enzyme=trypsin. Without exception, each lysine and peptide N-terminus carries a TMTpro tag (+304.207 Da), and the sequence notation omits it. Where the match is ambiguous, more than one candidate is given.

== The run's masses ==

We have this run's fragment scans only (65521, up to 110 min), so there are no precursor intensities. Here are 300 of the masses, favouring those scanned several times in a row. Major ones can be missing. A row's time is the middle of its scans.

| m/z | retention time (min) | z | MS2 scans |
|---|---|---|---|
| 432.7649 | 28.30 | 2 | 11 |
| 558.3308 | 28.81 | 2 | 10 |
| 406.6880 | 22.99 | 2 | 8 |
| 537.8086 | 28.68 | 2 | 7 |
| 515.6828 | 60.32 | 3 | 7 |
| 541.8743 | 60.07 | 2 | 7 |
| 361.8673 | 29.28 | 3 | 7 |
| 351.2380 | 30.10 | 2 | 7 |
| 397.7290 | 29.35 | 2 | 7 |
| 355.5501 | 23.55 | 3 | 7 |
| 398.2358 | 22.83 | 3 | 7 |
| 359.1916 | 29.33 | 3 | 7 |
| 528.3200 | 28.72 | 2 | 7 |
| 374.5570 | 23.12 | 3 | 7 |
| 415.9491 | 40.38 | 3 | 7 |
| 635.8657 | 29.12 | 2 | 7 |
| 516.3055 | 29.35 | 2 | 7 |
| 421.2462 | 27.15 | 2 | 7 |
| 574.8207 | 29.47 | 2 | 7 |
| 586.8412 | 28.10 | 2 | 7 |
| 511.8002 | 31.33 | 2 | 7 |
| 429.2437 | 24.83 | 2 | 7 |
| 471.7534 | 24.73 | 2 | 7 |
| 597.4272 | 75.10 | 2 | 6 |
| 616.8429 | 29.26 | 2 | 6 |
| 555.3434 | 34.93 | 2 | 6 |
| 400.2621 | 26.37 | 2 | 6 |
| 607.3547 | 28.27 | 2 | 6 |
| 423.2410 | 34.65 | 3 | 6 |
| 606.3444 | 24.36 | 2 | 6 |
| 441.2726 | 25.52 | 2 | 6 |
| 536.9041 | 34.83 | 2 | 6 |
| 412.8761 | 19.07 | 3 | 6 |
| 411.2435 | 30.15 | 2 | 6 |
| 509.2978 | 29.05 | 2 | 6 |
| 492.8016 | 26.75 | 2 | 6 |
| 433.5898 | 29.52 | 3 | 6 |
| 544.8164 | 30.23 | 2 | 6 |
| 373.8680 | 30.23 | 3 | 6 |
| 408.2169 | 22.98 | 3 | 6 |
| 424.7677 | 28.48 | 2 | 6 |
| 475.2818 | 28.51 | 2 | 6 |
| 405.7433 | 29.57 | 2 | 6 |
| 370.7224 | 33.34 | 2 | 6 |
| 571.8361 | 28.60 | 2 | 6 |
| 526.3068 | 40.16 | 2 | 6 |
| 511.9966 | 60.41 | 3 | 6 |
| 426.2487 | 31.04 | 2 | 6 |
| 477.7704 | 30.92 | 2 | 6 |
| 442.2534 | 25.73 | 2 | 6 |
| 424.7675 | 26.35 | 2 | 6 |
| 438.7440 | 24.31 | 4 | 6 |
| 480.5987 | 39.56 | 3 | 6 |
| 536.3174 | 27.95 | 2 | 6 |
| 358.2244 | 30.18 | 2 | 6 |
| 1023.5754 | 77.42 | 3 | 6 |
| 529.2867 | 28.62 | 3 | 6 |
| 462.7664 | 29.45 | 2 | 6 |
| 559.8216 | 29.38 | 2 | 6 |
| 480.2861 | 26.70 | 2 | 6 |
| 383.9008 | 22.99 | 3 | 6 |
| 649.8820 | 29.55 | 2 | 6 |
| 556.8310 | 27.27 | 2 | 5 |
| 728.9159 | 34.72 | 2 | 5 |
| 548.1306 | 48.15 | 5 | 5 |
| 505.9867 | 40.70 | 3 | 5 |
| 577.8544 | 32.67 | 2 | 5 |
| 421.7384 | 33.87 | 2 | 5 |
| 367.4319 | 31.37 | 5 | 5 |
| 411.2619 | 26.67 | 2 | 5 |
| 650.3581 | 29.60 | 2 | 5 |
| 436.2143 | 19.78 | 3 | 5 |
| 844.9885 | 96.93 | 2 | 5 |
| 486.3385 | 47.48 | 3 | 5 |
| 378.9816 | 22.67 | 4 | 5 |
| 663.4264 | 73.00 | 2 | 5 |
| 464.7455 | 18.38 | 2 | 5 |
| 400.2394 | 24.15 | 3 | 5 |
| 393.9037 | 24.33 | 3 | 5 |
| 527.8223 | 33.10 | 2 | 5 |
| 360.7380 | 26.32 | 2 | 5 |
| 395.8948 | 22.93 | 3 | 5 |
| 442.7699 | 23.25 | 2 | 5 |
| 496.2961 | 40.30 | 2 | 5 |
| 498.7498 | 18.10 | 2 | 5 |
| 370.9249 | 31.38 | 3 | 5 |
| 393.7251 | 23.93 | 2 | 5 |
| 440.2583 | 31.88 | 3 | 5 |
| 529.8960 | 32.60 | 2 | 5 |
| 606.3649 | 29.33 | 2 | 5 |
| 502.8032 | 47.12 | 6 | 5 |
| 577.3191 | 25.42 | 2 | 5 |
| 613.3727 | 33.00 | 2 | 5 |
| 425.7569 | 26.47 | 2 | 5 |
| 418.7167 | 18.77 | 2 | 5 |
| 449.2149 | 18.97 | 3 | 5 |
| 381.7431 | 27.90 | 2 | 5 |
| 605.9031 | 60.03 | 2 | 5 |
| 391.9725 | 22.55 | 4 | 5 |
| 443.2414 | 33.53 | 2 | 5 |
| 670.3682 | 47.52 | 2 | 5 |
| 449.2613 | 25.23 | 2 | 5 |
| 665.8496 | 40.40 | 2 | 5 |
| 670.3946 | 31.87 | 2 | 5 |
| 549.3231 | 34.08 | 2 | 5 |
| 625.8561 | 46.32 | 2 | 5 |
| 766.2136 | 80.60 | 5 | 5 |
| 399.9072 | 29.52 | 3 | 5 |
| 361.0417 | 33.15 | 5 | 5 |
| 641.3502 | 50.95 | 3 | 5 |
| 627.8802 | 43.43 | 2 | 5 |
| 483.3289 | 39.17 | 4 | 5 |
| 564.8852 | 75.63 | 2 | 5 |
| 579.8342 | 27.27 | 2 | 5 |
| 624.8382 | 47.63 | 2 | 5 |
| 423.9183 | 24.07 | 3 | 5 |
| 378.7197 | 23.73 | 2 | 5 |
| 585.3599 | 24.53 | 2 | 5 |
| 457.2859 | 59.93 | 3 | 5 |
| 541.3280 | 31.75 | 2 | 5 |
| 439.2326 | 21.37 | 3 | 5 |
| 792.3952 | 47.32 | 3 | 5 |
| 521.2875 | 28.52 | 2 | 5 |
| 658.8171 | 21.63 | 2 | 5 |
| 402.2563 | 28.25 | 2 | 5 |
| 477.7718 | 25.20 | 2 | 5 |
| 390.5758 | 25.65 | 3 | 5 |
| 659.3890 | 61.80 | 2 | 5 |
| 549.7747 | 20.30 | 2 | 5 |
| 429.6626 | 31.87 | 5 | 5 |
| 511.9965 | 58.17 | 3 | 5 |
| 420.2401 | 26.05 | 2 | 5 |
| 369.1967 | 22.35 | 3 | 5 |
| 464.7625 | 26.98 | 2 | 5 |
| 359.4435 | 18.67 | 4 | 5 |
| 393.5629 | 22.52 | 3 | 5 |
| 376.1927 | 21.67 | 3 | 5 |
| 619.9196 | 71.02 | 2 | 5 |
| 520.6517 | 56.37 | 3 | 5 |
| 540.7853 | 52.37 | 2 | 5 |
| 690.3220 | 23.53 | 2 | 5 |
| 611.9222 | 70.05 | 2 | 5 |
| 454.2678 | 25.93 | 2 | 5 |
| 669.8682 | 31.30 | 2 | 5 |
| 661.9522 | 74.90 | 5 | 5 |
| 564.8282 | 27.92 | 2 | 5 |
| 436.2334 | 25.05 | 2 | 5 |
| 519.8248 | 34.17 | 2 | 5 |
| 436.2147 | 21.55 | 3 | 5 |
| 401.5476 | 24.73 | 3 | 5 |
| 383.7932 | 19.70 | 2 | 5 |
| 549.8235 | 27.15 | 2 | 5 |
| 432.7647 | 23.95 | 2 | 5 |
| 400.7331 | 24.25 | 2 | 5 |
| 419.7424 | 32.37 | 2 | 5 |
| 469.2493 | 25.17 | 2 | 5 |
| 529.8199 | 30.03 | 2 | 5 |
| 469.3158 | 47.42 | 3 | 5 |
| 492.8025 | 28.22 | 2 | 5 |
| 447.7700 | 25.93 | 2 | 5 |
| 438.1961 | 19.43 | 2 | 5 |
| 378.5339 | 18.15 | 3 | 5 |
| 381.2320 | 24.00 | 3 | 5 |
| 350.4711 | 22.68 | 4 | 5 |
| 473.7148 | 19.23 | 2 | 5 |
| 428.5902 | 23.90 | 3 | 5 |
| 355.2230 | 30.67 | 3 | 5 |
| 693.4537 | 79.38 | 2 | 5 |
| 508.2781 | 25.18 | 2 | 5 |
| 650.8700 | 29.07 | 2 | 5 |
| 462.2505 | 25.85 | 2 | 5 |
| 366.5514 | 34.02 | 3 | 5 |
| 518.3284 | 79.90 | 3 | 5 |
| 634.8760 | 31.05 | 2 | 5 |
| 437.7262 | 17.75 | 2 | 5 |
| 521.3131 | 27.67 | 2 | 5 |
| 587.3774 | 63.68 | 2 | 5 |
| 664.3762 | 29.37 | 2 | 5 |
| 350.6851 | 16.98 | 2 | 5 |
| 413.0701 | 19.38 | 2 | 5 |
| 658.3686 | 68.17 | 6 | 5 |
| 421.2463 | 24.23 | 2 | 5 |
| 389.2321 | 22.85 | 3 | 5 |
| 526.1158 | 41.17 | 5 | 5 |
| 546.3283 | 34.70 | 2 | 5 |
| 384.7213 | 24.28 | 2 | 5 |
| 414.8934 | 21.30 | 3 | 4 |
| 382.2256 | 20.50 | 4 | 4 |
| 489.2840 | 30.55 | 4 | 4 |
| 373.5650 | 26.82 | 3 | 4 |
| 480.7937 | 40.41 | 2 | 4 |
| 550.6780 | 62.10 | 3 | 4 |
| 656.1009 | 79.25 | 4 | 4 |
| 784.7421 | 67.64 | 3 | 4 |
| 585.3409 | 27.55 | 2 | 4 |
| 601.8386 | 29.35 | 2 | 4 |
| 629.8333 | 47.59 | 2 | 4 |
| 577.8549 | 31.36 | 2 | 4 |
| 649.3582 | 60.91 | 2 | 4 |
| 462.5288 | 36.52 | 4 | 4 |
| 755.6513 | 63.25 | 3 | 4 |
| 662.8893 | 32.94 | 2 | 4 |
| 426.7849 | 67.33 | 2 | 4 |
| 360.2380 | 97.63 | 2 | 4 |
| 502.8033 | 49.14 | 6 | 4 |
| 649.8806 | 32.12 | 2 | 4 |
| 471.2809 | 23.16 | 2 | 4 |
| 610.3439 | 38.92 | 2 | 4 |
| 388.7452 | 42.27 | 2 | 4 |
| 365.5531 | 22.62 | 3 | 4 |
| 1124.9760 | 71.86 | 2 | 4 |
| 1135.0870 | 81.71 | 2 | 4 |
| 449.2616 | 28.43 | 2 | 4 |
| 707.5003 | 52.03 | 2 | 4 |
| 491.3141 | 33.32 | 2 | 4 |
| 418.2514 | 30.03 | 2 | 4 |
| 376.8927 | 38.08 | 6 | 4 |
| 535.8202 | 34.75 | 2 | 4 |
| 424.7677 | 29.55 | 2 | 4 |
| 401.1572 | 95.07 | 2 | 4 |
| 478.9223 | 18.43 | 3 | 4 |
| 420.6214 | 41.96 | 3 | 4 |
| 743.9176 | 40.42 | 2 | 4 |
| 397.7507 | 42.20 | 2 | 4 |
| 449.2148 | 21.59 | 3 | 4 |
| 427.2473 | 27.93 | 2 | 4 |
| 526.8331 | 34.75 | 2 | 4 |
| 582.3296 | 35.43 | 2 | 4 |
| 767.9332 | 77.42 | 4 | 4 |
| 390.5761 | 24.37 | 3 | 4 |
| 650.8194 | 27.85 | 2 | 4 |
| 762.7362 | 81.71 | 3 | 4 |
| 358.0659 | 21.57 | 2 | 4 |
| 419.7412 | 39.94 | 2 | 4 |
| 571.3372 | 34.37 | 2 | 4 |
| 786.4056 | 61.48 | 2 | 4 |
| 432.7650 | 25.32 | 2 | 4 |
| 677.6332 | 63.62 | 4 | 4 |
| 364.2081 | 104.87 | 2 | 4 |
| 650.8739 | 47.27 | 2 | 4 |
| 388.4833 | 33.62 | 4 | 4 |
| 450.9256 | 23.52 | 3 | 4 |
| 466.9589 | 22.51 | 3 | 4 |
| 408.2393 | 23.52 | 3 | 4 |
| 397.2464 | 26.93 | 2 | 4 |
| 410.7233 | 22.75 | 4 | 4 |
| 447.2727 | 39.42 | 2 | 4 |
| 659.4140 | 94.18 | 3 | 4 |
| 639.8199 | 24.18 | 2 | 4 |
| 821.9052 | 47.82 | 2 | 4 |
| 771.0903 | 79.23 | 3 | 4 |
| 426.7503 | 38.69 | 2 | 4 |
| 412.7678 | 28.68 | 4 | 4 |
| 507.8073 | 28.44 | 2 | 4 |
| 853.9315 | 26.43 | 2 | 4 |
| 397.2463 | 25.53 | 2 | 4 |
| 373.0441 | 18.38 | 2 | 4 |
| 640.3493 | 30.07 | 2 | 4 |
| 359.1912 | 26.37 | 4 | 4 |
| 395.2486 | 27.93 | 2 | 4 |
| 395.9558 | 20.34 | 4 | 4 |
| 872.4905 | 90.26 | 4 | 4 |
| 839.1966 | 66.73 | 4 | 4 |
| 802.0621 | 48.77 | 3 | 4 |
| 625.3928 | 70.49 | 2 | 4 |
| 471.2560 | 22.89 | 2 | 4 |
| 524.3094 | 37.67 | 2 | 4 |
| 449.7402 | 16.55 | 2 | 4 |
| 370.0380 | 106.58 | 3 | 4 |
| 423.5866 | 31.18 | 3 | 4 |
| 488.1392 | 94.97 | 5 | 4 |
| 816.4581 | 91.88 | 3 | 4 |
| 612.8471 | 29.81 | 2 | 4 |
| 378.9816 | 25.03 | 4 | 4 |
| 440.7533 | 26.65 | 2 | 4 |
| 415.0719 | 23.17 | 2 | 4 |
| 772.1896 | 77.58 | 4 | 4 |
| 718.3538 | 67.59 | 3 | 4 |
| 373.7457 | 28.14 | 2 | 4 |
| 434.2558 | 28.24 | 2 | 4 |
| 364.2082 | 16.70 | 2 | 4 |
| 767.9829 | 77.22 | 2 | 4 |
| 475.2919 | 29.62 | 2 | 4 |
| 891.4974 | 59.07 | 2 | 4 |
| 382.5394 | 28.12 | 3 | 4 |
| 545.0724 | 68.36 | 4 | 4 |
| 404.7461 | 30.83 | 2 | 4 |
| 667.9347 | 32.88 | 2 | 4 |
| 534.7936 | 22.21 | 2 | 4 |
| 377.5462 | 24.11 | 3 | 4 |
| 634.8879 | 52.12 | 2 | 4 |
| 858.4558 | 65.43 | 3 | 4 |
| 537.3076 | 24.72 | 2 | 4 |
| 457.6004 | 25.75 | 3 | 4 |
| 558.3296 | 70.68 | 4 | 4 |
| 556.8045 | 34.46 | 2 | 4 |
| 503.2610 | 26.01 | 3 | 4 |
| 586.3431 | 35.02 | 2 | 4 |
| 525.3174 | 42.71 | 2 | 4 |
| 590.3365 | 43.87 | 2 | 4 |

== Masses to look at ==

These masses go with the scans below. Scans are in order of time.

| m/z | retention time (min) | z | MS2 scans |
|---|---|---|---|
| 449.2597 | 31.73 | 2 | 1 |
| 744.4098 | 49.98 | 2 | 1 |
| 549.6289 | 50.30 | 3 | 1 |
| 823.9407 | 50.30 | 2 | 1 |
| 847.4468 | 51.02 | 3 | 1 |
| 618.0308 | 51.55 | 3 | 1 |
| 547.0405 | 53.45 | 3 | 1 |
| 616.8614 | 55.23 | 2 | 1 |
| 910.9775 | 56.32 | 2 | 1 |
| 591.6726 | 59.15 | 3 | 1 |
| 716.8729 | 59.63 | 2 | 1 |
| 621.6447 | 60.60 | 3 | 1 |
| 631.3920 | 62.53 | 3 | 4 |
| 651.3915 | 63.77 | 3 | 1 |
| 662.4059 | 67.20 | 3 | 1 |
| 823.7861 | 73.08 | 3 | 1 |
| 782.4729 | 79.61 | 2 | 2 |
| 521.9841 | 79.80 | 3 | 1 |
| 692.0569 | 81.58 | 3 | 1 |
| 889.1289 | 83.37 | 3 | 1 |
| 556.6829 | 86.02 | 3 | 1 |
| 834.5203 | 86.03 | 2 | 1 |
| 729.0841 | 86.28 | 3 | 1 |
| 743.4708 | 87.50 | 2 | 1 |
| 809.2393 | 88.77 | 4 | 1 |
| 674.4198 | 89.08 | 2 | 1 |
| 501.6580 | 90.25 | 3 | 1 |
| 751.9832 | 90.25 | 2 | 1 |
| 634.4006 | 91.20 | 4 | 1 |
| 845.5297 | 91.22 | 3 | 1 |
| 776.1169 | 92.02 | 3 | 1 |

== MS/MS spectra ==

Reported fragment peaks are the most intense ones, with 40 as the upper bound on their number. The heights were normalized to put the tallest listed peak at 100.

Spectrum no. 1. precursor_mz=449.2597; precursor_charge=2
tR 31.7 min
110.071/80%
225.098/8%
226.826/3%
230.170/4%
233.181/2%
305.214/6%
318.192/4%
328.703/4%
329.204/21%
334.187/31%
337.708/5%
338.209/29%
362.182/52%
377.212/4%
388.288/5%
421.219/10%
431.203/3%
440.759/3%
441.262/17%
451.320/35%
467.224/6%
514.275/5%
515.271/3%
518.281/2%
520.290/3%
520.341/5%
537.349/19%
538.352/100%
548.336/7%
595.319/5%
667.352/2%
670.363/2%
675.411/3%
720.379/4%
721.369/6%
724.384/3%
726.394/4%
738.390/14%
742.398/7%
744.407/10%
Peak annotations: nothing assigned
Best match: none found

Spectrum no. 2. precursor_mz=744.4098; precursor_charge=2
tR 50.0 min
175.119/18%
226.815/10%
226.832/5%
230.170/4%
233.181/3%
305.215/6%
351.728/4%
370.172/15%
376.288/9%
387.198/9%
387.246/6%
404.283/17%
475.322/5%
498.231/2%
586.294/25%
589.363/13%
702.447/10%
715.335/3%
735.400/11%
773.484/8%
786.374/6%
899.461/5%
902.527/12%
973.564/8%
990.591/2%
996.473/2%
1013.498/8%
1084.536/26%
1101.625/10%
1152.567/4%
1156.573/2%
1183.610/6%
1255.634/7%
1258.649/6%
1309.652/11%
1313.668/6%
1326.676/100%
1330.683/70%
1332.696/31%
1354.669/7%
Peak annotations: 175.119 [y1+] | 305.215 [cleaved tag] | 370.172 [y3-NH3+] | 376.288 [a1+] | 387.198 [y3+] | 404.283 [b1+] | 475.322 [b2+] | 498.231 [y4-NH3+] | 586.294 [y5+] | 589.363 [b3+] | 702.447 [b4+] | 715.335 [y6+] | 735.400 [prec-H2O++] | 773.484 [b5+] | 786.374 [y7+] | 899.461 [y8+] | 902.527 [b6+] | 973.564 [b7+] | 996.473 [y9-NH3+] | 1013.498 [y9+] | 1084.536 [y10+] | 1101.625 [b8+]
Best match: VANLAEAQPDR - 0.99

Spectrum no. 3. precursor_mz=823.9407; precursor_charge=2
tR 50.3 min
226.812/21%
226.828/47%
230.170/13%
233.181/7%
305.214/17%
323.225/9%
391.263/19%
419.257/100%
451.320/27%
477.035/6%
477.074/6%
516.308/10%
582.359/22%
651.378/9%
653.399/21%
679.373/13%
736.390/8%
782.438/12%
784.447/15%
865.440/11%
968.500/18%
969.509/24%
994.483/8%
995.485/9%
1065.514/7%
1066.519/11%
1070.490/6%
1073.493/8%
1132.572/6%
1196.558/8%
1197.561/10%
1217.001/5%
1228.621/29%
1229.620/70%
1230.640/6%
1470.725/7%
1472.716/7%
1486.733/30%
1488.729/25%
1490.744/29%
Peak annotations: 305.214 [cleaved tag] | 391.263 [a1+] | 419.257 [b1+] | 451.320 [y1+] | 516.308 [b2+] | 582.359 [y2+] | 651.378 [a3+] | 653.399 [y3+] | 679.373 [b3+] | 736.390 [b4+] | 782.438 [y4+] | 865.440 [b5+] | 968.500 [y6+] | 994.483 [b6+] | 995.485 [b6+ 13C] | 1065.514 [b7+] | 1196.558 [b8+] | 1197.561 [b8+ 13C] | 1228.621 [y8+]
Best match: NPYGEEAMK - 0.99

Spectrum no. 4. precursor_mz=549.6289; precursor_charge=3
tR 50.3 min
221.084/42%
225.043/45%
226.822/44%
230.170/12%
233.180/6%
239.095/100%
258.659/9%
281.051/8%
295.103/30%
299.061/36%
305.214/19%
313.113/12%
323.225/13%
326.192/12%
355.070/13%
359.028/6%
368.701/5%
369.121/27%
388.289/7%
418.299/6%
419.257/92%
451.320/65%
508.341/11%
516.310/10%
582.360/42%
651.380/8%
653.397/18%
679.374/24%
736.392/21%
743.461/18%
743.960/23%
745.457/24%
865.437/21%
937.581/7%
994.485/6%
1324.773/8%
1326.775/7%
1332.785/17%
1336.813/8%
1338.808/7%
Same neutral mass as scan 3, at another charge and at about the same time. Recurring here: scan 3's b2+, b3+, b4+, b5+, b6+, y1+, y2+ and y3+.
Peak annotations: 305.214 [cleaved tag] | 419.257 [b1+] | 451.320 [y1+] | 516.310 [b2+] | 582.360 [y2+] | 651.380 [a3+] | 653.397 [y3+] | 679.374 [b3+] | 736.392 [b4+] | 865.437 [b5+] | 994.485 [b6+]
Best match: NPYGEEAMK - 0.99

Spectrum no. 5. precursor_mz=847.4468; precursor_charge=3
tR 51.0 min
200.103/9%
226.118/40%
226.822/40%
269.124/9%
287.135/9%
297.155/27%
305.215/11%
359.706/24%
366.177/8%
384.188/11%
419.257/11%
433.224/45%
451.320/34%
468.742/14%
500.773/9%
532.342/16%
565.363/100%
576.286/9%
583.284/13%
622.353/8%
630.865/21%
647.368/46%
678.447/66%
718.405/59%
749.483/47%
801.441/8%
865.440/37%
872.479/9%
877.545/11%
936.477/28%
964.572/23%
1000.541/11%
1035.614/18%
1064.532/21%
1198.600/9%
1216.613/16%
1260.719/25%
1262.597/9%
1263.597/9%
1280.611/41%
Peak annotations: 200.103 [internal AQ] | 226.118 [internal PQ] | 269.124 [internal AQS-H2O] | 287.135 [internal AQS] | 297.155 [internal PQA] | 305.215 [cleaved tag] | 384.188 [internal PQAS] | 419.257 [b1+] | 451.320 [y1+] | 532.342 [b2+] | 565.363 [y2+] | 583.284 [internal PQASQA] | 622.353 [y9-NH3++] | 630.865 [y9++] | 647.368 [b3+] | 678.447 [y3+] | 718.405 [b4+] | 749.483 [y4+] | 801.441 [b5-CH4SO+] | 865.440 [b5+] | 872.479 [b6-CH4SO+] | 877.545 [y5+] | 936.477 [b6+] | 964.572 [y6+] | 1000.541 [b7-CH4SO+] | 1035.614 [y7+] | 1064.532 [b7+] | 1216.613 [b9-CH4SO+] | 1260.719 [y9+] | 1262.597 [b9-H2O+] | 1263.597 [b9-H2O+ 13C] | 1280.611 [b9+]
Best match: NIDAM(ox)AQSEPQASQAINK - 0.99

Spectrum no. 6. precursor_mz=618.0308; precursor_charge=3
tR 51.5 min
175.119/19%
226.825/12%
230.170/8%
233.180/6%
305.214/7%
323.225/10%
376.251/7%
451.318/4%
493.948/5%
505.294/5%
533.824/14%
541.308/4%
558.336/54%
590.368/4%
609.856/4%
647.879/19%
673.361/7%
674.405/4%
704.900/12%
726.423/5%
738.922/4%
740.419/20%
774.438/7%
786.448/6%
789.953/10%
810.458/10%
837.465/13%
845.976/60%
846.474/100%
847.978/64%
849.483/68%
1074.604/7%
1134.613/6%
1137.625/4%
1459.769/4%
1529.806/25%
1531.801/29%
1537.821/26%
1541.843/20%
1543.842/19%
Peak annotations: 175.119 [y1+] | 305.214 [cleaved tag] | 376.251 [b1+] | 505.294 [b2+] | 533.824 [b4++] | 541.308 [y5-NH3+] | 558.336 [y5+] | 590.368 [b5++] | 647.879 [b6++] | 673.361 [y6+] | 674.405 [y9++] | 704.900 [b7++] | 738.922 [y10++] | 740.419 [b8++] | 786.448 [y7+] | 789.953 [b9++]
Best match: AEEKIDNAVVR - 0.99

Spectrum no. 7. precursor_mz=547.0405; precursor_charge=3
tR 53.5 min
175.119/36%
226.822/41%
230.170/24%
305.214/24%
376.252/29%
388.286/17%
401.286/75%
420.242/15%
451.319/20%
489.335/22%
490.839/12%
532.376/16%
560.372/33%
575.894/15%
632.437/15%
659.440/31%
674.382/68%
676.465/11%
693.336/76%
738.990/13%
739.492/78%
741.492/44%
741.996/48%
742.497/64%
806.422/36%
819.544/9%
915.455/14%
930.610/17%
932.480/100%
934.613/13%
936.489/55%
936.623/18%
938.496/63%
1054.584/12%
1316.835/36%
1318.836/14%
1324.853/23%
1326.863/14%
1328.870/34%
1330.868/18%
Peak annotations: 305.214 [cleaved tag] | 376.252 [b1+] | 451.319 [y1+] | 489.335 [b2+] | 490.839 [y3++] | 532.376 [a3+] | 560.372 [b3+] | 575.894 [y5++] | 632.437 [y6++] | 659.440 [b4+]
Best match: ALAVKPK - 0.90
Likely interfering peptide: DASDLLR, charge 2, m/z 547.31; its peaks: 175.119 [y1+] | 401.286 [y3+] | 674.382 [y6+] | 693.336 [b4+] | 806.422 [b5+]

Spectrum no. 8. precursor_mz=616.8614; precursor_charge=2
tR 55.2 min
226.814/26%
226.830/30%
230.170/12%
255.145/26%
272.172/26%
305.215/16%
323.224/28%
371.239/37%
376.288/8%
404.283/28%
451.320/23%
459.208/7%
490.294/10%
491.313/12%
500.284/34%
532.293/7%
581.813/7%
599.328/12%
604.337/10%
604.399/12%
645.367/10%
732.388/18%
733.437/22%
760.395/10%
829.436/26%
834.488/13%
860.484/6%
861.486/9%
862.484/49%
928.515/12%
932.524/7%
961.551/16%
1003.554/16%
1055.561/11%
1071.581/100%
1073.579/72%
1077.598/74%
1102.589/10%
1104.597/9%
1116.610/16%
Peak annotations: 255.145 [y2-NH3+] | 272.172 [y2+] | 305.215 [cleaved tag] | 371.239 [y3+] | 376.288 [a1+] | 404.283 [b1+] | 459.208 [internal SIEE] | 491.313 [b2+] | 500.284 [y4+] | 604.399 [b3+] | 733.437 [b4+] | 829.436 [y7+] | 834.488 [a5+] | 862.484 [b5+] | 961.551 [b6+]
Best match: VSIEEVPR - 0.99

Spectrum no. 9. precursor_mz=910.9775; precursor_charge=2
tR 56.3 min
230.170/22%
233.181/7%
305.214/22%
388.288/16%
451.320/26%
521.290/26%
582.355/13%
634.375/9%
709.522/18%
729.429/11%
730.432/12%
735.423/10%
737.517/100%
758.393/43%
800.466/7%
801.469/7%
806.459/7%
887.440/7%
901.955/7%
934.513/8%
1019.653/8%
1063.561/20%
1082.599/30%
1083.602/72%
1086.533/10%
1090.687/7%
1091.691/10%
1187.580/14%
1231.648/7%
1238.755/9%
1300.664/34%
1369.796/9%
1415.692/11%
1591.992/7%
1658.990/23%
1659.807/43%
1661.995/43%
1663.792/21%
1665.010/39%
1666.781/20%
Peak annotations: 305.214 [cleaved tag] | 521.290 [b2+] | 634.375 [b3+] | 735.423 [b4+] | 758.393 [y6+] | 806.459 [b5+] | 887.440 [y7+] | 934.513 [b6+] | 1063.561 [b7+] | 1086.533 [y9+] | 1187.580 [y10+] | 1231.648 [b9+] | 1300.664 [y11+] | 1415.692 [y12+]
Best match: TDLTAQEPAWQTR - 0.99
Likely interfering peptide: KPNAAFMK, charge 2, m/z 910.06; its peaks: 451.320 [y1+] | 729.429 [y3+] | 800.466 [y4+] | 1019.653 [b4+] | 1082.599 [y7+] | 1090.687 [b5+]

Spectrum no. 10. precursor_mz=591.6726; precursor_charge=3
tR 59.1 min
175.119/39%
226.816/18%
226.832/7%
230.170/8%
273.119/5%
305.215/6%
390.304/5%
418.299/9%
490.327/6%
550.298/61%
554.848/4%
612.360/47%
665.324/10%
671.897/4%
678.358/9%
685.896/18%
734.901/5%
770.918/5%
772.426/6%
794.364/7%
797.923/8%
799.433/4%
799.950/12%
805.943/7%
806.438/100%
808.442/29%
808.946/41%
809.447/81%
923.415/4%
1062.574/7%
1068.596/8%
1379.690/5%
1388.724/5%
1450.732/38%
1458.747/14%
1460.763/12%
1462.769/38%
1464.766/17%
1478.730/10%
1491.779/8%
Peak annotations: 175.119 [y1+] | 273.119 [y2-NH3+] | 305.215 [cleaved tag] | 390.304 [a1+] | 418.299 [b1+] | 490.327 [b3++] | 550.298 [y4+] | 554.848 [b4++] | 612.360 [b5++] | 665.324 [y5+] | 678.358 [y8++] | 685.896 [b6++] | 794.364 [y6+] | 799.950 [b8++] | 923.415 [y7+]
Best match: IKEEDFIDR - 0.99

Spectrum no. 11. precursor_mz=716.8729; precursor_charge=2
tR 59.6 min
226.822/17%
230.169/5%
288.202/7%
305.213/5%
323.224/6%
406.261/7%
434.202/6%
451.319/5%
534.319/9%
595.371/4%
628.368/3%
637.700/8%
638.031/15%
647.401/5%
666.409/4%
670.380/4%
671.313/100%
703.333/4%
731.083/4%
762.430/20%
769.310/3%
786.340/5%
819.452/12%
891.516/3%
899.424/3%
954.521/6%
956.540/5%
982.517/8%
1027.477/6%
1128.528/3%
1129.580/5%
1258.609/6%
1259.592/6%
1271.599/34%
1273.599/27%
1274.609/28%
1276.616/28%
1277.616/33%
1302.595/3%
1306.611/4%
Peak annotations: 305.213 [cleaved tag] | 406.261 [b1+] | 434.202 [y3-NH3+] | 534.319 [b2+] | 647.401 [b3+] | 671.313 [y5+] | 762.430 [b4+] | 769.310 [y6-NH3+] | 786.340 [y6+] | 819.452 [b5+] | 899.424 [y7+] | 954.521 [a6+] | 982.517 [b6+] | 1027.477 [y8+] | 1129.580 [b7+]
Best match: TQIN(deam)GYFER - 0.99

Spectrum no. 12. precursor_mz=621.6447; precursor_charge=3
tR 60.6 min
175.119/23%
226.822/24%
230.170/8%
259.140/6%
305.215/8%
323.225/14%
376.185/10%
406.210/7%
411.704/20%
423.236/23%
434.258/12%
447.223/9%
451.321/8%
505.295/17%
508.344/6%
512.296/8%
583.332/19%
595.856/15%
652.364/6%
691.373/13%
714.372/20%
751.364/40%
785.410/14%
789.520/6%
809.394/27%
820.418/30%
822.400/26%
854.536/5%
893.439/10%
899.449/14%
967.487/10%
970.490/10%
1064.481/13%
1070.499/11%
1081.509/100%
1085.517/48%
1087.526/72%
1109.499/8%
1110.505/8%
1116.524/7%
Peak annotations: 175.119 [y1+] | 305.215 [cleaved tag] | 505.295 [b2+] | 512.296 [y4+] | 583.332 [y5+] | 714.372 [y6+] | 751.364 [b4+] | 785.410 [y7+] | 822.400 [b5+] | 893.439 [b6+] | 899.449 [y8+] | 970.490 [y9+]
Best match: AEDMAAANAMASHLR - 0.99
Likely interfering peptide: EAWEFTR, charge 2, m/z 621.83; its peaks: 423.236 [y3+] | 691.373 [b3+] | 809.394 [y6+] | 820.418 [b4+] | 967.487 [b5+]

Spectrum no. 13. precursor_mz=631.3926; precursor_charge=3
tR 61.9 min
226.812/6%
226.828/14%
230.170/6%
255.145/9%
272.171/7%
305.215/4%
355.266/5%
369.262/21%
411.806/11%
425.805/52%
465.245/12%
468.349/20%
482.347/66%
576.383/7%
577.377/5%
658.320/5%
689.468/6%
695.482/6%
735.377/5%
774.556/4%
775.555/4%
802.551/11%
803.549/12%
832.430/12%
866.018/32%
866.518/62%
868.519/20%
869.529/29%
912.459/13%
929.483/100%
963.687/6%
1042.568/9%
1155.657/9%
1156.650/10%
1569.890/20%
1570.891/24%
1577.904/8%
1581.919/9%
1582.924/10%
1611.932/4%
Peak annotations: 255.145 [y2-NH3+] | 272.171 [y2+] | 305.215 [cleaved tag] | 369.262 [b1++] | 425.805 [b2++] | 465.245 [y8++] | 482.347 [b3++] | 658.320 [internal PPSQTF] | 735.377 [y6+] | 832.430 [y7+] | 912.459 [y8-NH3+] | 929.483 [y8+] | 963.687 [b3+] | 1042.568 [y9+] | 1155.657 [y10+] | 1156.650 [y10+ 13C]
Best match: KLIPPSQTFPR - 0.99

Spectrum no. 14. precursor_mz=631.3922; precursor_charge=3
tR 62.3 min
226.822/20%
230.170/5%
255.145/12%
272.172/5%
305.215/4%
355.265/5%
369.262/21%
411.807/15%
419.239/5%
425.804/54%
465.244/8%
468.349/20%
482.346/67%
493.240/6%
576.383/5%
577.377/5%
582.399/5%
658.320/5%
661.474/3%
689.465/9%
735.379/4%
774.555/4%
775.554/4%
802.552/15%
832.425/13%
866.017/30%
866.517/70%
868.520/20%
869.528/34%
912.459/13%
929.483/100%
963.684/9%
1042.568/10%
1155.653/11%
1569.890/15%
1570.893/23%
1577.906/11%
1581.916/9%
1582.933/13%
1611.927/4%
The same precursor as scan 13 and at about the same time. Shared peaks include scan 13's b3++, y2+, y6+, y7+, y8+, y8++, y9+ and y10+.
Peak annotations: 255.145 [y2-NH3+] | 272.172 [y2+] | 305.215 [cleaved tag] | 369.262 [b1++] | 419.239 [y3+] | 425.804 [b2++] | 465.244 [y8++] | 482.346 [b3++] | 658.320 [internal PPSQTF] | 735.379 [y6+] | 832.425 [y7+] | 912.459 [y8-NH3+] | 929.483 [y8+] | 963.684 [b3+] | 1042.568 [y9+] | 1155.653 [y10+]
Best match: KLIPPSQTFPR - 0.99

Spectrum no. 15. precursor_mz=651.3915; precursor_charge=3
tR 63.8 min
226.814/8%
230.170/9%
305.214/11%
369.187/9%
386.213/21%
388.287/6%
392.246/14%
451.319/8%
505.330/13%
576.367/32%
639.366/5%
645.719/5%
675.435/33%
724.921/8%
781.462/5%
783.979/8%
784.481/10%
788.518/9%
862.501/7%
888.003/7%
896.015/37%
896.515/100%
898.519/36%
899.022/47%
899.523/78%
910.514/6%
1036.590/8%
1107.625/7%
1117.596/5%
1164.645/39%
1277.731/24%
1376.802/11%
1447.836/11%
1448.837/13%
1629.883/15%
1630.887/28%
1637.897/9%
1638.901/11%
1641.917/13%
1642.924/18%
Peak annotations: 305.214 [cleaved tag] | 369.187 [y3-NH3+] | 386.213 [y3+] | 392.246 [b1+] | 505.330 [b2+] | 576.367 [b3+] | 639.366 [y9++] | 645.719 [prec-NH3+++] | 675.435 [b4+] | 783.979 [b10++] | 784.481 [b10++ 13C] | 788.518 [b5+] | 1036.590 [y6+] | 1107.625 [y7+] | 1164.645 [y8+] | 1277.731 [y9+] | 1376.802 [y10+] | 1447.836 [y11+] | 1448.837 [y11+ 13C]
Best match: SIAVIGASMKPNR - 0.50; else SIAVLGASMKPNR - 0.50
Mass alone cannot separate the I and L versions.

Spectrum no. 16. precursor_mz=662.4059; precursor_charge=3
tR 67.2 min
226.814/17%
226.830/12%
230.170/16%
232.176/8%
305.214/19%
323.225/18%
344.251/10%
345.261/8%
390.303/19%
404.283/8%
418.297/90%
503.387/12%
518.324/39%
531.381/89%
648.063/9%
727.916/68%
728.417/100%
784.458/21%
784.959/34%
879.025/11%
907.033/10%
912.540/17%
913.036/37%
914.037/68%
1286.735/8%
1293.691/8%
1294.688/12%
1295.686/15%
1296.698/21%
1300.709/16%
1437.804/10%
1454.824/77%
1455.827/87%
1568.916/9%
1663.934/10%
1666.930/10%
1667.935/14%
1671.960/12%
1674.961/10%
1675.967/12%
Peak annotations: 305.214 [cleaved tag] | 390.303 [a1+] | 418.297 [b1+] | 503.387 [a2+] | 531.381 [b2+] | 727.916 [y11++] | 728.417 [y11++ 13C] | 784.458 [y12++] | 784.959 [y12++ 13C] | 1286.735 [y9+] | 1437.804 [y11-NH3+] | 1454.824 [y11+] | 1455.827 [y11+ 13C]
Best match: LIPAGTGLTSYKR - 0.90

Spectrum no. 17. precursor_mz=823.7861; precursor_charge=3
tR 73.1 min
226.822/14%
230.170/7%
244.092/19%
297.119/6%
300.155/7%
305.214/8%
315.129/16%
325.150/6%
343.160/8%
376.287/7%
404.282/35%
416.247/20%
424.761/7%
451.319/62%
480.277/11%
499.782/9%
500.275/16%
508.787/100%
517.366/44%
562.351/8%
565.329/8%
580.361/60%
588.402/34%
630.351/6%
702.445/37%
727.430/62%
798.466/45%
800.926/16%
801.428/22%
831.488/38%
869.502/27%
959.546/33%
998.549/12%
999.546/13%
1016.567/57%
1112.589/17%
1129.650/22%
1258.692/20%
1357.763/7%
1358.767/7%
Peak annotations: 244.092 [internal NE] | 297.119 [internal ANE-H2O] | 300.155 [internal GIE] | 305.214 [cleaved tag] | 315.129 [internal ANE] | 325.150 [internal EVN-H2O] | 343.160 [internal EVN] | 376.287 [a1+] | 404.282 [b1+] | 451.319 [y1+] | 499.782 [y6++] | 517.366 [b2+] | 562.351 [y2-H2O+] | 580.361 [y2+] | 588.402 [b3+] | 702.445 [b4+] | 727.430 [y3+] | 798.466 [y4+] | 831.488 [b5+] | 869.502 [y5+] | 959.546 [b6+] | 998.549 [y6+] | 999.546 [b7-NH3+] | 1016.567 [b7+] | 1112.589 [y7+] | 1129.650 [b8+] | 1258.692 [b9+] | 1357.763 [b10+] | 1358.767 [b10+ 13C]
Best match: VIANEQGIEVNEAAFEK - 0.99

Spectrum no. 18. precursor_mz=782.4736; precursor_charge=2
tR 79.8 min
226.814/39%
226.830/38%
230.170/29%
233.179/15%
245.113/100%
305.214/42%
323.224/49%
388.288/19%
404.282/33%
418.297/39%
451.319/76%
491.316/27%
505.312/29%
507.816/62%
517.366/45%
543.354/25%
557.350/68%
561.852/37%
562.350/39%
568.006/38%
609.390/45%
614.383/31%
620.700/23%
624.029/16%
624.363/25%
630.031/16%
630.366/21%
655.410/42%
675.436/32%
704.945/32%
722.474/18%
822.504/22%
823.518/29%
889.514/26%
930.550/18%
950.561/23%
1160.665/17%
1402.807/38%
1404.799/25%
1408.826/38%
Peak annotations: 305.214 [cleaved tag] | 404.282 [b1+] | 451.319 [y1+] | 491.316 [b2+] | 562.350 [b3+] | 614.383 [y2+] | 675.436 [b4+] | 822.504 [b5+] | 889.514 [y4+] | 950.561 [b6+] | 1160.665 [y7+]
Best match: VSALFQYK - 0.99

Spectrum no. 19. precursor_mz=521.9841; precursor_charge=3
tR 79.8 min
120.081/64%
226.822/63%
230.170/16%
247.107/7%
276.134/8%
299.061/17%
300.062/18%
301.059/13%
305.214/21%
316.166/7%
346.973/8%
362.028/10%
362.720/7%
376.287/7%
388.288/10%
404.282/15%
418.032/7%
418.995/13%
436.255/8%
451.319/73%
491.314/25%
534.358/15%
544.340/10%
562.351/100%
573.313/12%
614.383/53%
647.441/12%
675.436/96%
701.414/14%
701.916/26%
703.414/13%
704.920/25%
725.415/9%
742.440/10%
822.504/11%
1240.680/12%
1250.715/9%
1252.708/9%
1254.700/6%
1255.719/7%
The same neutral mass as scan 18, in a different charge state and at about the same time. Shared peaks include scan 18's b1+, b2+, b3+, b4+, b5+, y1+ and y2+.
Peak annotations: 120.081 [imm. F] | 276.134 [internal FQ] | 305.214 [cleaved tag] | 376.287 [a1+] | 404.282 [b1+] | 451.319 [y1+] | 491.314 [b2+] | 534.358 [a3+] | 544.340 [b3-H2O+] | 562.351 [b3+] | 614.383 [y2+] | 647.441 [a4+] | 675.436 [b4+] | 725.415 [y3-NH3+] | 742.440 [y3+] | 822.504 [b5+]
Best match: VSALFQYK - 0.99

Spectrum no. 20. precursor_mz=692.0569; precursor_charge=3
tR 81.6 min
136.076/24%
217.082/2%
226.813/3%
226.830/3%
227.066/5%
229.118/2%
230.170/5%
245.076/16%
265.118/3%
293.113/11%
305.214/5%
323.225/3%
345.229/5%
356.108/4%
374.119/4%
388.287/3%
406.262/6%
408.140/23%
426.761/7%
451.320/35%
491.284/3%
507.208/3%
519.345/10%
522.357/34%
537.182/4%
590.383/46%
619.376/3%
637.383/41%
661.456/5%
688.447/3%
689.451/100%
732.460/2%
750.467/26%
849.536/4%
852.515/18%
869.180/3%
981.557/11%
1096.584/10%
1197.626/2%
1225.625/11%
Peak annotations: 136.076 [imm. Y] | 217.082 [internal ED-CO] | 227.066 [internal ED-H2O] | 229.118 [internal EV] | 245.076 [internal ED] | 265.118 [internal YE-CO] | 293.113 [internal YE] | 305.214 [cleaved tag] | 356.108 [internal EDE-H2O] | 374.119 [internal EDE] | 406.262 [b1+] | 408.140 [internal YED] | 451.320 [y1+] | 507.208 [internal VYED] | 519.345 [b2+] | 522.357 [y2+] | 537.182 [internal YEDE] | 590.383 [b3+] | 619.376 [y3-H2O+] | 637.383 [y3+] | 661.456 [a4+] | 689.451 [b4+] | 732.460 [y4-H2O+] | 750.467 [y4+] | 849.536 [y5+] | 852.515 [b5+] | 981.557 [b6+] | 1096.584 [b7+] | 1197.626 [a8+] | 1225.625 [b8+]
Best match: TLAVYEDEVLDAK - 0.99

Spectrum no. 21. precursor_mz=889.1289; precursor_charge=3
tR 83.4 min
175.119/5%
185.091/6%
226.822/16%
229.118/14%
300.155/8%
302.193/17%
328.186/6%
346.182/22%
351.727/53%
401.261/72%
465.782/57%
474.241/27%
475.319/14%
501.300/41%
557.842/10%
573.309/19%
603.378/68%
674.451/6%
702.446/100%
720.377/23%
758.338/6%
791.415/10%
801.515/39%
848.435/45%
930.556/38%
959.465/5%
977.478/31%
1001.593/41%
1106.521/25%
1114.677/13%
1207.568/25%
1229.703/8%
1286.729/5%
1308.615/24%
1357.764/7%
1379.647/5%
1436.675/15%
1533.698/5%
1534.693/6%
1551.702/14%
Peak annotations: 175.119 [y1+] | 229.118 [internal VE] | 300.155 [internal VEA] | 328.186 [internal VVE] | 346.182 [y3+] | 474.241 [y4+] | 475.319 [b2+] | 573.309 [y5+] | 603.378 [b3+] | 674.451 [a4+] | 702.446 [b4+] | 720.377 [y6+] | 791.415 [y7+] | 801.515 [b5+] | 848.435 [y8+] | 930.556 [b6+] | 959.465 [y9-H2O+] | 977.478 [y9+] | 1001.593 [b7+] | 1106.521 [y10+] | 1114.677 [b8+] | 1207.568 [y11+] | 1229.703 [b9+] | 1286.729 [b10+] | 1308.615 [y12+] | 1357.764 [b11+] | 1379.647 [y13+] | 1436.675 [y14+] | 1533.698 [y15-H2O+] | 1534.693 [y15-H2O+ 13C] | 1551.702 [y15+]
Best match: GIQVVEAIN(deam)GATTEEGAFVQGNR - 0.99

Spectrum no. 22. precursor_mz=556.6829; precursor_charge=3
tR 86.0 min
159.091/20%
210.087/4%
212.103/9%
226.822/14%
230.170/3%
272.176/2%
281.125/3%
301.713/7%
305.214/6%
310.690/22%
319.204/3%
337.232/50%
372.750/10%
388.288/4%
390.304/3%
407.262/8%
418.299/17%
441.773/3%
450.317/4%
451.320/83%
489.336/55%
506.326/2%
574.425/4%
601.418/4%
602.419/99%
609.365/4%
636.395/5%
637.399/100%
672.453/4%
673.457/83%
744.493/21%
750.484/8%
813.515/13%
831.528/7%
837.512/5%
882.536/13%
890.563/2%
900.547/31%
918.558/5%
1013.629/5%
Peak annotations: 159.091 [imm. W] | 305.214 [cleaved tag] | 310.690 [y2-NH3++] | 319.204 [y2++] | 390.304 [a1+] | 418.299 [b1+] | 451.320 [y1+] | 489.336 [b2+] | 574.425 [a3+] | 602.419 [b3+] | 637.399 [y2+] | 673.457 [b4+] | 744.493 [b5+] | 750.484 [y3+] | 813.515 [b6-H2O+] | 831.528 [b6+] | 837.512 [y4+] | 890.563 [a7+] | 900.547 [b7-H2O+] | 918.558 [b7+] | 1013.629 [b8-H2O+]
Best match: LAIAASSLWK - 0.99

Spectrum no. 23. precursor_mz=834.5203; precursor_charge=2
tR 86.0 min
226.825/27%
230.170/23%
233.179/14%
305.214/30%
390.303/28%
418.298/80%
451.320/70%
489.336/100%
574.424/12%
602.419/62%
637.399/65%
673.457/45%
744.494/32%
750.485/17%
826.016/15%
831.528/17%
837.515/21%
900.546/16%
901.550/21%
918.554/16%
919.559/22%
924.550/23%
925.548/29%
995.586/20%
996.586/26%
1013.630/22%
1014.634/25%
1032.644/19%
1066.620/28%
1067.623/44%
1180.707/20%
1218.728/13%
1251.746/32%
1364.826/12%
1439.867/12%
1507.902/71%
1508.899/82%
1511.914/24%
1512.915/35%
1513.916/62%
The same neutral mass as scan 22, in a different charge state and at about the same time. Shared peaks include scan 22's b4+, b5+, b6+, b7+, y1+, y2+, y3+ and y4+.
Peak annotations: 305.214 [cleaved tag] | 390.303 [a1+] | 418.298 [b1+] | 451.320 [y1+] | 489.336 [b2+] | 574.424 [a3+] | 602.419 [b3+] | 637.399 [y2+] | 673.457 [b4+] | 744.494 [b5+] | 750.485 [y3+] | 826.016 [prec-NH3++] | 831.528 [b6+] | 837.515 [y4+] | 900.546 [b7-H2O+] | 918.554 [b7+] | 924.550 [y5+] | 995.586 [y6+] | 1013.630 [b8-H2O+] | 1014.634 [b8-H2O+ 13C] | 1066.620 [y7+]
Best match: LAIAASSLWK - 0.99

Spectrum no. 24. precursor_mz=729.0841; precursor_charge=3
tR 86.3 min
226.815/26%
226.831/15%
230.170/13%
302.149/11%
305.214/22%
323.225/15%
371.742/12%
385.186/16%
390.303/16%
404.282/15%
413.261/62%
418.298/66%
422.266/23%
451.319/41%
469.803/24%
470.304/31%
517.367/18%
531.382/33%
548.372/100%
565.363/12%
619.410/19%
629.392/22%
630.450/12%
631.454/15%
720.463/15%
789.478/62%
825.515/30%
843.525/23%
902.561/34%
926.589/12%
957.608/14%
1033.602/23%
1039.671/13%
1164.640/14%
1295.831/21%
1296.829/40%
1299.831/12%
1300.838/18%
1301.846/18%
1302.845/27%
Peak annotations: 302.149 [internal PGF] | 305.214 [cleaved tag] | 404.282 [b1+] | 451.319 [y1+] | 517.367 [b2+] | 548.372 [y2+] | 619.410 [y3+] | 720.463 [y4+] | 789.478 [b5+] | 902.561 [b6+] | 1033.602 [b7+] | 1164.640 [b8+]
Best match: VITGNLMMPGFTAPK - 0.99

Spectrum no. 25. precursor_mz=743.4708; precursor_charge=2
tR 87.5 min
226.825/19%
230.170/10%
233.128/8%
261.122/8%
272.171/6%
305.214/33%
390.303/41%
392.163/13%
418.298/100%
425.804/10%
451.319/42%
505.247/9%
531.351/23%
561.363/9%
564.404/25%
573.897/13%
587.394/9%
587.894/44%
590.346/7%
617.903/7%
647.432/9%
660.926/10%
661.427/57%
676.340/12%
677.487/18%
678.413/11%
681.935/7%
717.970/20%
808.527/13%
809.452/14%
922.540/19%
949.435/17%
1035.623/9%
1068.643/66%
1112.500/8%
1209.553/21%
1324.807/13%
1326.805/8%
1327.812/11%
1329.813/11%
Peak annotations: 233.128 [internal PY-CO] | 261.122 [internal PY] | 305.214 [cleaved tag] | 390.303 [a1+] | 392.163 [internal PYM] | 418.298 [b1+] | 451.319 [y1+] | 505.247 [internal PYML] | 564.404 [y2+] | 677.487 [y3+] | 678.413 [b3+] | 808.527 [y4+] | 809.452 [b4+] | 922.540 [b5+] | 1035.623 [b6+] | 1068.643 [y6+]
Best match: LPYMLLK - 0.99

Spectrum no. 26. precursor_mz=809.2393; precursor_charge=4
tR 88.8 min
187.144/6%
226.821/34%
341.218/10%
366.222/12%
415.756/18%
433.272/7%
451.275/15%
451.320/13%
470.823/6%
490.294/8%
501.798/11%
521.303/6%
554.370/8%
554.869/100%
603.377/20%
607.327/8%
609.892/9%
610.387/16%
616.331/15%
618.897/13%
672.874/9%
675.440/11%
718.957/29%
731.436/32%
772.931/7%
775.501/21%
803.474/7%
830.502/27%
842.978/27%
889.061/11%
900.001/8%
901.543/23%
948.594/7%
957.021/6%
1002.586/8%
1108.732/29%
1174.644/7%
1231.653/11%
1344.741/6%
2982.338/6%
Peak annotations: 341.218 [internal IQV] | 433.272 [b1+] | 451.320 [y1+] | 470.823 [y3++] | 490.294 [b2+] | 554.869 [y5++] | 603.377 [b3+] | 610.387 [y6-NH3++] | 618.897 [y6++] | 675.440 [y7++] | 718.957 [y8++] | 731.436 [b4+] | 775.501 [y9++] | 830.502 [b5+] | 889.061 [y11++] | 901.543 [b6+] | 1002.586 [b7+] | 1108.732 [y5+] | 1174.644 [b9+] | 1231.653 [b10+] | 1344.741 [b11+]
Best match: QGIQVATGDGILNLLSLQPAGKK - 0.99

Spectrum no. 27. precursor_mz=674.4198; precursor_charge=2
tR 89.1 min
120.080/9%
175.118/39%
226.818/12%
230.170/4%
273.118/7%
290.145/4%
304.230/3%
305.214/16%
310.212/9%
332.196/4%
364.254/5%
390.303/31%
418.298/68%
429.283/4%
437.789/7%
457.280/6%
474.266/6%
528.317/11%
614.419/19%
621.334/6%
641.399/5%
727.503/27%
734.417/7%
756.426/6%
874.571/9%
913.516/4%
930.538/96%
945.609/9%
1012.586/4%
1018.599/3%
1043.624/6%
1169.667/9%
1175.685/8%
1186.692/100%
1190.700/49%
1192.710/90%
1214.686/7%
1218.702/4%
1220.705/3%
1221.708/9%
Peak annotations: 120.080 [imm. F] | 175.118 [y1+] | 273.118 [y2-NH3+] | 290.145 [y2+] | 305.214 [cleaved tag] | 310.212 [internal PVL] | 332.196 [internal LFA] | 390.303 [a1+] | 418.298 [b1+] | 457.280 [internal PVLF] | 474.266 [y4+] | 528.317 [internal PVLFA] | 614.419 [b3+] | 621.334 [y5+] | 641.399 [internal PVLFAI] | 727.503 [b4+] | 734.417 [y6+] | 874.571 [b5+] | 913.516 [y8-NH3+] | 930.538 [y8+] | 945.609 [b6+]
Best match: LPVLFAIDR - 0.99

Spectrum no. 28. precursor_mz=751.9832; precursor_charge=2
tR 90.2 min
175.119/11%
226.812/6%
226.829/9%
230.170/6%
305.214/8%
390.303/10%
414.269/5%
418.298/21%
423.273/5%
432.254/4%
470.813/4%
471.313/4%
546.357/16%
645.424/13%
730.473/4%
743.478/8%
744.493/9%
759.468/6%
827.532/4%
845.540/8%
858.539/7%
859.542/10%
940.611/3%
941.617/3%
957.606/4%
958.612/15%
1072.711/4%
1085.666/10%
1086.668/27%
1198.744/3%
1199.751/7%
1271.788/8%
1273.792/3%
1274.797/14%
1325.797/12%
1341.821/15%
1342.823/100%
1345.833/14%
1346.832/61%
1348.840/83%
Peak annotations: 175.119 [y1+] | 305.214 [cleaved tag] | 390.303 [a1+] | 418.298 [b1+] | 432.254 [y4+] | 546.357 [b2+] | 645.424 [b3+] | 744.493 [b4+] | 759.468 [y7+] | 827.532 [b5-H2O+] | 845.540 [b5+] | 858.539 [y8+] | 940.611 [b6-H2O+] | 941.617 [b6-H2O+ 13C] | 957.606 [y9+] | 1085.666 [y10+] | 1198.744 [b9-NH3+]
Best match: LQVVTLLGSLR - 0.99

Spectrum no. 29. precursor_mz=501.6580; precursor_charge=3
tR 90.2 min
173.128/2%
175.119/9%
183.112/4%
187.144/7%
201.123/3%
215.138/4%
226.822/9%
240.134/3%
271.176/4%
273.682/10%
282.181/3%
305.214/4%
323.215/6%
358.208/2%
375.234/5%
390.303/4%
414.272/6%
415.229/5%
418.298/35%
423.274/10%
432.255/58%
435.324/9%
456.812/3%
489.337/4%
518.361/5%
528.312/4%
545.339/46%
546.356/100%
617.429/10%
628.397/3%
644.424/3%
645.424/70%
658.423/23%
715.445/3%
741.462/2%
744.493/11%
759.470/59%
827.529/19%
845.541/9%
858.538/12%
The same neutral mass as scan 28, in a different charge state and at about the same time. The peaks in common include scan 28's b2+, b3+, b4+, b5+, y1+, y4+, y7+ and y8+.
Peak annotations: 173.128 [internal VT-CO] | 175.119 [y1+] | 183.112 [internal VT-H2O] | 187.144 [internal TL-CO] | 201.123 [internal VT] | 215.138 [internal TL] | 271.176 [y2-NH3+] | 305.214 [cleaved tag] | 358.208 [y3-NH3+] | 375.234 [y3+] | 390.303 [a1+] | 415.229 [y4-NH3+] | 418.298 [b1+] | 432.255 [y4+] | 518.361 [a2+] | 528.312 [y5-NH3+] | 545.339 [y5+] | 546.356 [b2+] | 617.429 [a3+] | 628.397 [b3-NH3+] | 645.424 [b3+] | 658.423 [y6+] | 741.462 [y7-H2O+] | 744.493 [b4+] | 759.470 [y7+] | 827.529 [b5-H2O+] | 845.541 [b5+] | 858.538 [y8+]
Best match: LQVVTLLGSLR - 0.99

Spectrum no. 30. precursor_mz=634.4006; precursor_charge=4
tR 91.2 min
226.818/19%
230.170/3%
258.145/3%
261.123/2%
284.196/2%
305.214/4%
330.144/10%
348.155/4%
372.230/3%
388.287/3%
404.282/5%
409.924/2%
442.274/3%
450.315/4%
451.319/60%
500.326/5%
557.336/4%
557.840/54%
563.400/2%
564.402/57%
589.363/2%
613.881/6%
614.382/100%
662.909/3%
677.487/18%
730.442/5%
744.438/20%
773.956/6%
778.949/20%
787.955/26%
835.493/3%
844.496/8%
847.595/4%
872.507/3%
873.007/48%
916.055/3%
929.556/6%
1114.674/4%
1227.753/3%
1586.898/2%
Peak annotations: 258.145 [internal SLG] | 261.123 [internal PY] | 284.196 [internal LGL] | 305.214 [cleaved tag] | 330.144 [internal PYS-H2O] | 348.155 [internal PYS] | 404.282 [b1+] | 451.319 [y1+] | 500.326 [b3++] | 557.840 [b4++] | 564.402 [y2+] | 614.382 [b5++] | 662.909 [b6++] | 677.487 [y3+] | 744.438 [b7++] | 778.949 [b8-H2O++] | 787.955 [b8++] | 835.493 [b9-H2O++] | 844.496 [b9++] | 847.595 [y5+] | 873.007 [b10++] | 929.556 [b11++] | 1114.674 [b4+] | 1227.753 [b5+]
Best match: VYKDLPYSLGLLLK - 0.99

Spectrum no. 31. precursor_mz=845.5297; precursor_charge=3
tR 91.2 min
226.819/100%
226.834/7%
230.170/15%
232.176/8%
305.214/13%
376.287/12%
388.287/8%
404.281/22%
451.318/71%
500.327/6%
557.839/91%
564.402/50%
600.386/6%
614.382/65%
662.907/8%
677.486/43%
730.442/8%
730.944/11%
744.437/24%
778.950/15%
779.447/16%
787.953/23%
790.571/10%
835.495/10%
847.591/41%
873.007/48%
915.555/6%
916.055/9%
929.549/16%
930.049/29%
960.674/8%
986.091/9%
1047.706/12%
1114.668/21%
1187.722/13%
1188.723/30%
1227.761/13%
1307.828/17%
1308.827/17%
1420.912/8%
Same neutral mass as scan 30, at another charge and at about the same time. Recurring here: scan 30's b7++, b8++, b10++, b11++, y1+, y2+, y3+ and y5+.
Peak annotations: 305.214 [cleaved tag] | 376.287 [a1+] | 404.281 [b1+] | 451.318 [y1+] | 500.327 [b3++] | 557.839 [b4++] | 564.402 [y2+] | 614.382 [b5++] | 662.907 [b6++] | 677.486 [y3+] | 744.437 [b7++] | 778.950 [b8-H2O++] | 779.447 [b8-NH3++] | 787.953 [b8++] | 790.571 [y4+] | 835.495 [b9-H2O++] | 847.591 [y5+] | 873.007 [b10++] | 929.549 [b11++] | 930.049 [b11++ 13C] | 960.674 [y6+] | 986.091 [b12++] | 1047.706 [y7+] | 1114.668 [b4+] | 1227.761 [b5+] | 1307.828 [y9+] | 1308.827 [y9+ 13C] | 1420.912 [y10+]
Best match: VYKDLPYSLGLLLK - 0.99

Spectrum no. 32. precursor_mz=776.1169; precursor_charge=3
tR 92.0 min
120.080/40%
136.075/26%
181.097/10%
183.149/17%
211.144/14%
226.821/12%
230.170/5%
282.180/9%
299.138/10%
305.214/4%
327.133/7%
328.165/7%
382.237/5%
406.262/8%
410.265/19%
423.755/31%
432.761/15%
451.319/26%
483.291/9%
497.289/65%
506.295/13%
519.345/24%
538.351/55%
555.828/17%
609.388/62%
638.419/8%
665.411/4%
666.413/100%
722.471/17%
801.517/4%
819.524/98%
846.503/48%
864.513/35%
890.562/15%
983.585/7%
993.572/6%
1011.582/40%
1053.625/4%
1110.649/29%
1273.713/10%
Peak annotations: 120.080 [imm. F] | 136.075 [imm. Y] | 183.149 [internal PL-CO] | 211.144 [internal PL] | 282.180 [internal APL] | 299.138 [internal YY-CO] | 305.214 [cleaved tag] | 327.133 [internal YY] | 406.262 [b1+] | 410.265 [y5++] | 451.319 [y1+] | 519.345 [b2+] | 538.351 [y2+] | 609.388 [y3+] | 638.419 [a3+] | 666.413 [b3+] | 722.471 [y4+] | 801.517 [y5-H2O+] | 819.524 [y5+] | 846.503 [b5-H2O+] | 864.513 [b5+] | 890.562 [y6+] | 983.585 [a6+] | 993.572 [b6-H2O+] | 1011.582 [b6+] | 1053.625 [y7+] | 1110.649 [b7+] | 1273.713 [b8+]
Best match: TLFPTFVYYAPLASK - 0.99

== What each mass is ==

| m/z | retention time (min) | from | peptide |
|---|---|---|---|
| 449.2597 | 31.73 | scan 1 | unknown |
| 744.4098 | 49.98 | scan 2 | VANLAEAQPDR |
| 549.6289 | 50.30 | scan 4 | NPYGEEAMK |
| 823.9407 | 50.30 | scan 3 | NPYGEEAMK |
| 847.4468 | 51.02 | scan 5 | NIDAM(ox)AQSEPQASQAINK |
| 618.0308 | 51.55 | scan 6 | AEEKIDNAVVR |
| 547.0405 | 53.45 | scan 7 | ALAVKPK |
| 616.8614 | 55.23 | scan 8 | VSIEEVPR |
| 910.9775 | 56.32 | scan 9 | TDLTAQEPAWQTR |
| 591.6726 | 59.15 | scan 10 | IKEEDFIDR |
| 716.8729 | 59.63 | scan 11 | TQIN(deam)GYFER |
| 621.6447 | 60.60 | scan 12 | AEDMAAANAMASHLR |
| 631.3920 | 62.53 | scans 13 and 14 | KLIPPSQTFPR |
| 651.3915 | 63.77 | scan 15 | SIAVIGASMKPNR (I or L uncertain) |
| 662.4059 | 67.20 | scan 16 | LIPAGTGLTSYKR |
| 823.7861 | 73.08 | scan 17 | VIANEQGIEVNEAAFEK |
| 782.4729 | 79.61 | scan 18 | VSALFQYK |
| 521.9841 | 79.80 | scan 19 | VSALFQYK |
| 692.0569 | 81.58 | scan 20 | TLAVYEDEVLDAK |
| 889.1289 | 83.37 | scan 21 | GIQVVEAIN(deam)GATTEEGAFVQGNR |
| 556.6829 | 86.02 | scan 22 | LAIAASSLWK |
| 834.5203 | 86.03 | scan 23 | LAIAASSLWK |
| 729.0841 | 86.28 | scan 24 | VITGNLMMPGFTAPK |
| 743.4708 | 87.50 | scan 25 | LPYMLLK |
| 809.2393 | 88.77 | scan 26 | QGIQVATGDGILNLLSLQPAGKK |
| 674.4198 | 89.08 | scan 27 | LPVLFAIDR |
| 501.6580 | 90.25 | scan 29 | LQVVTLLGSLR |
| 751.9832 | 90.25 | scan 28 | LQVVTLLGSLR |
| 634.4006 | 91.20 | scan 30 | VYKDLPYSLGLLLK |
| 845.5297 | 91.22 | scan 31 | VYKDLPYSLGLLLK |
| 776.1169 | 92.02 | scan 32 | TLFPTFVYYAPLASK |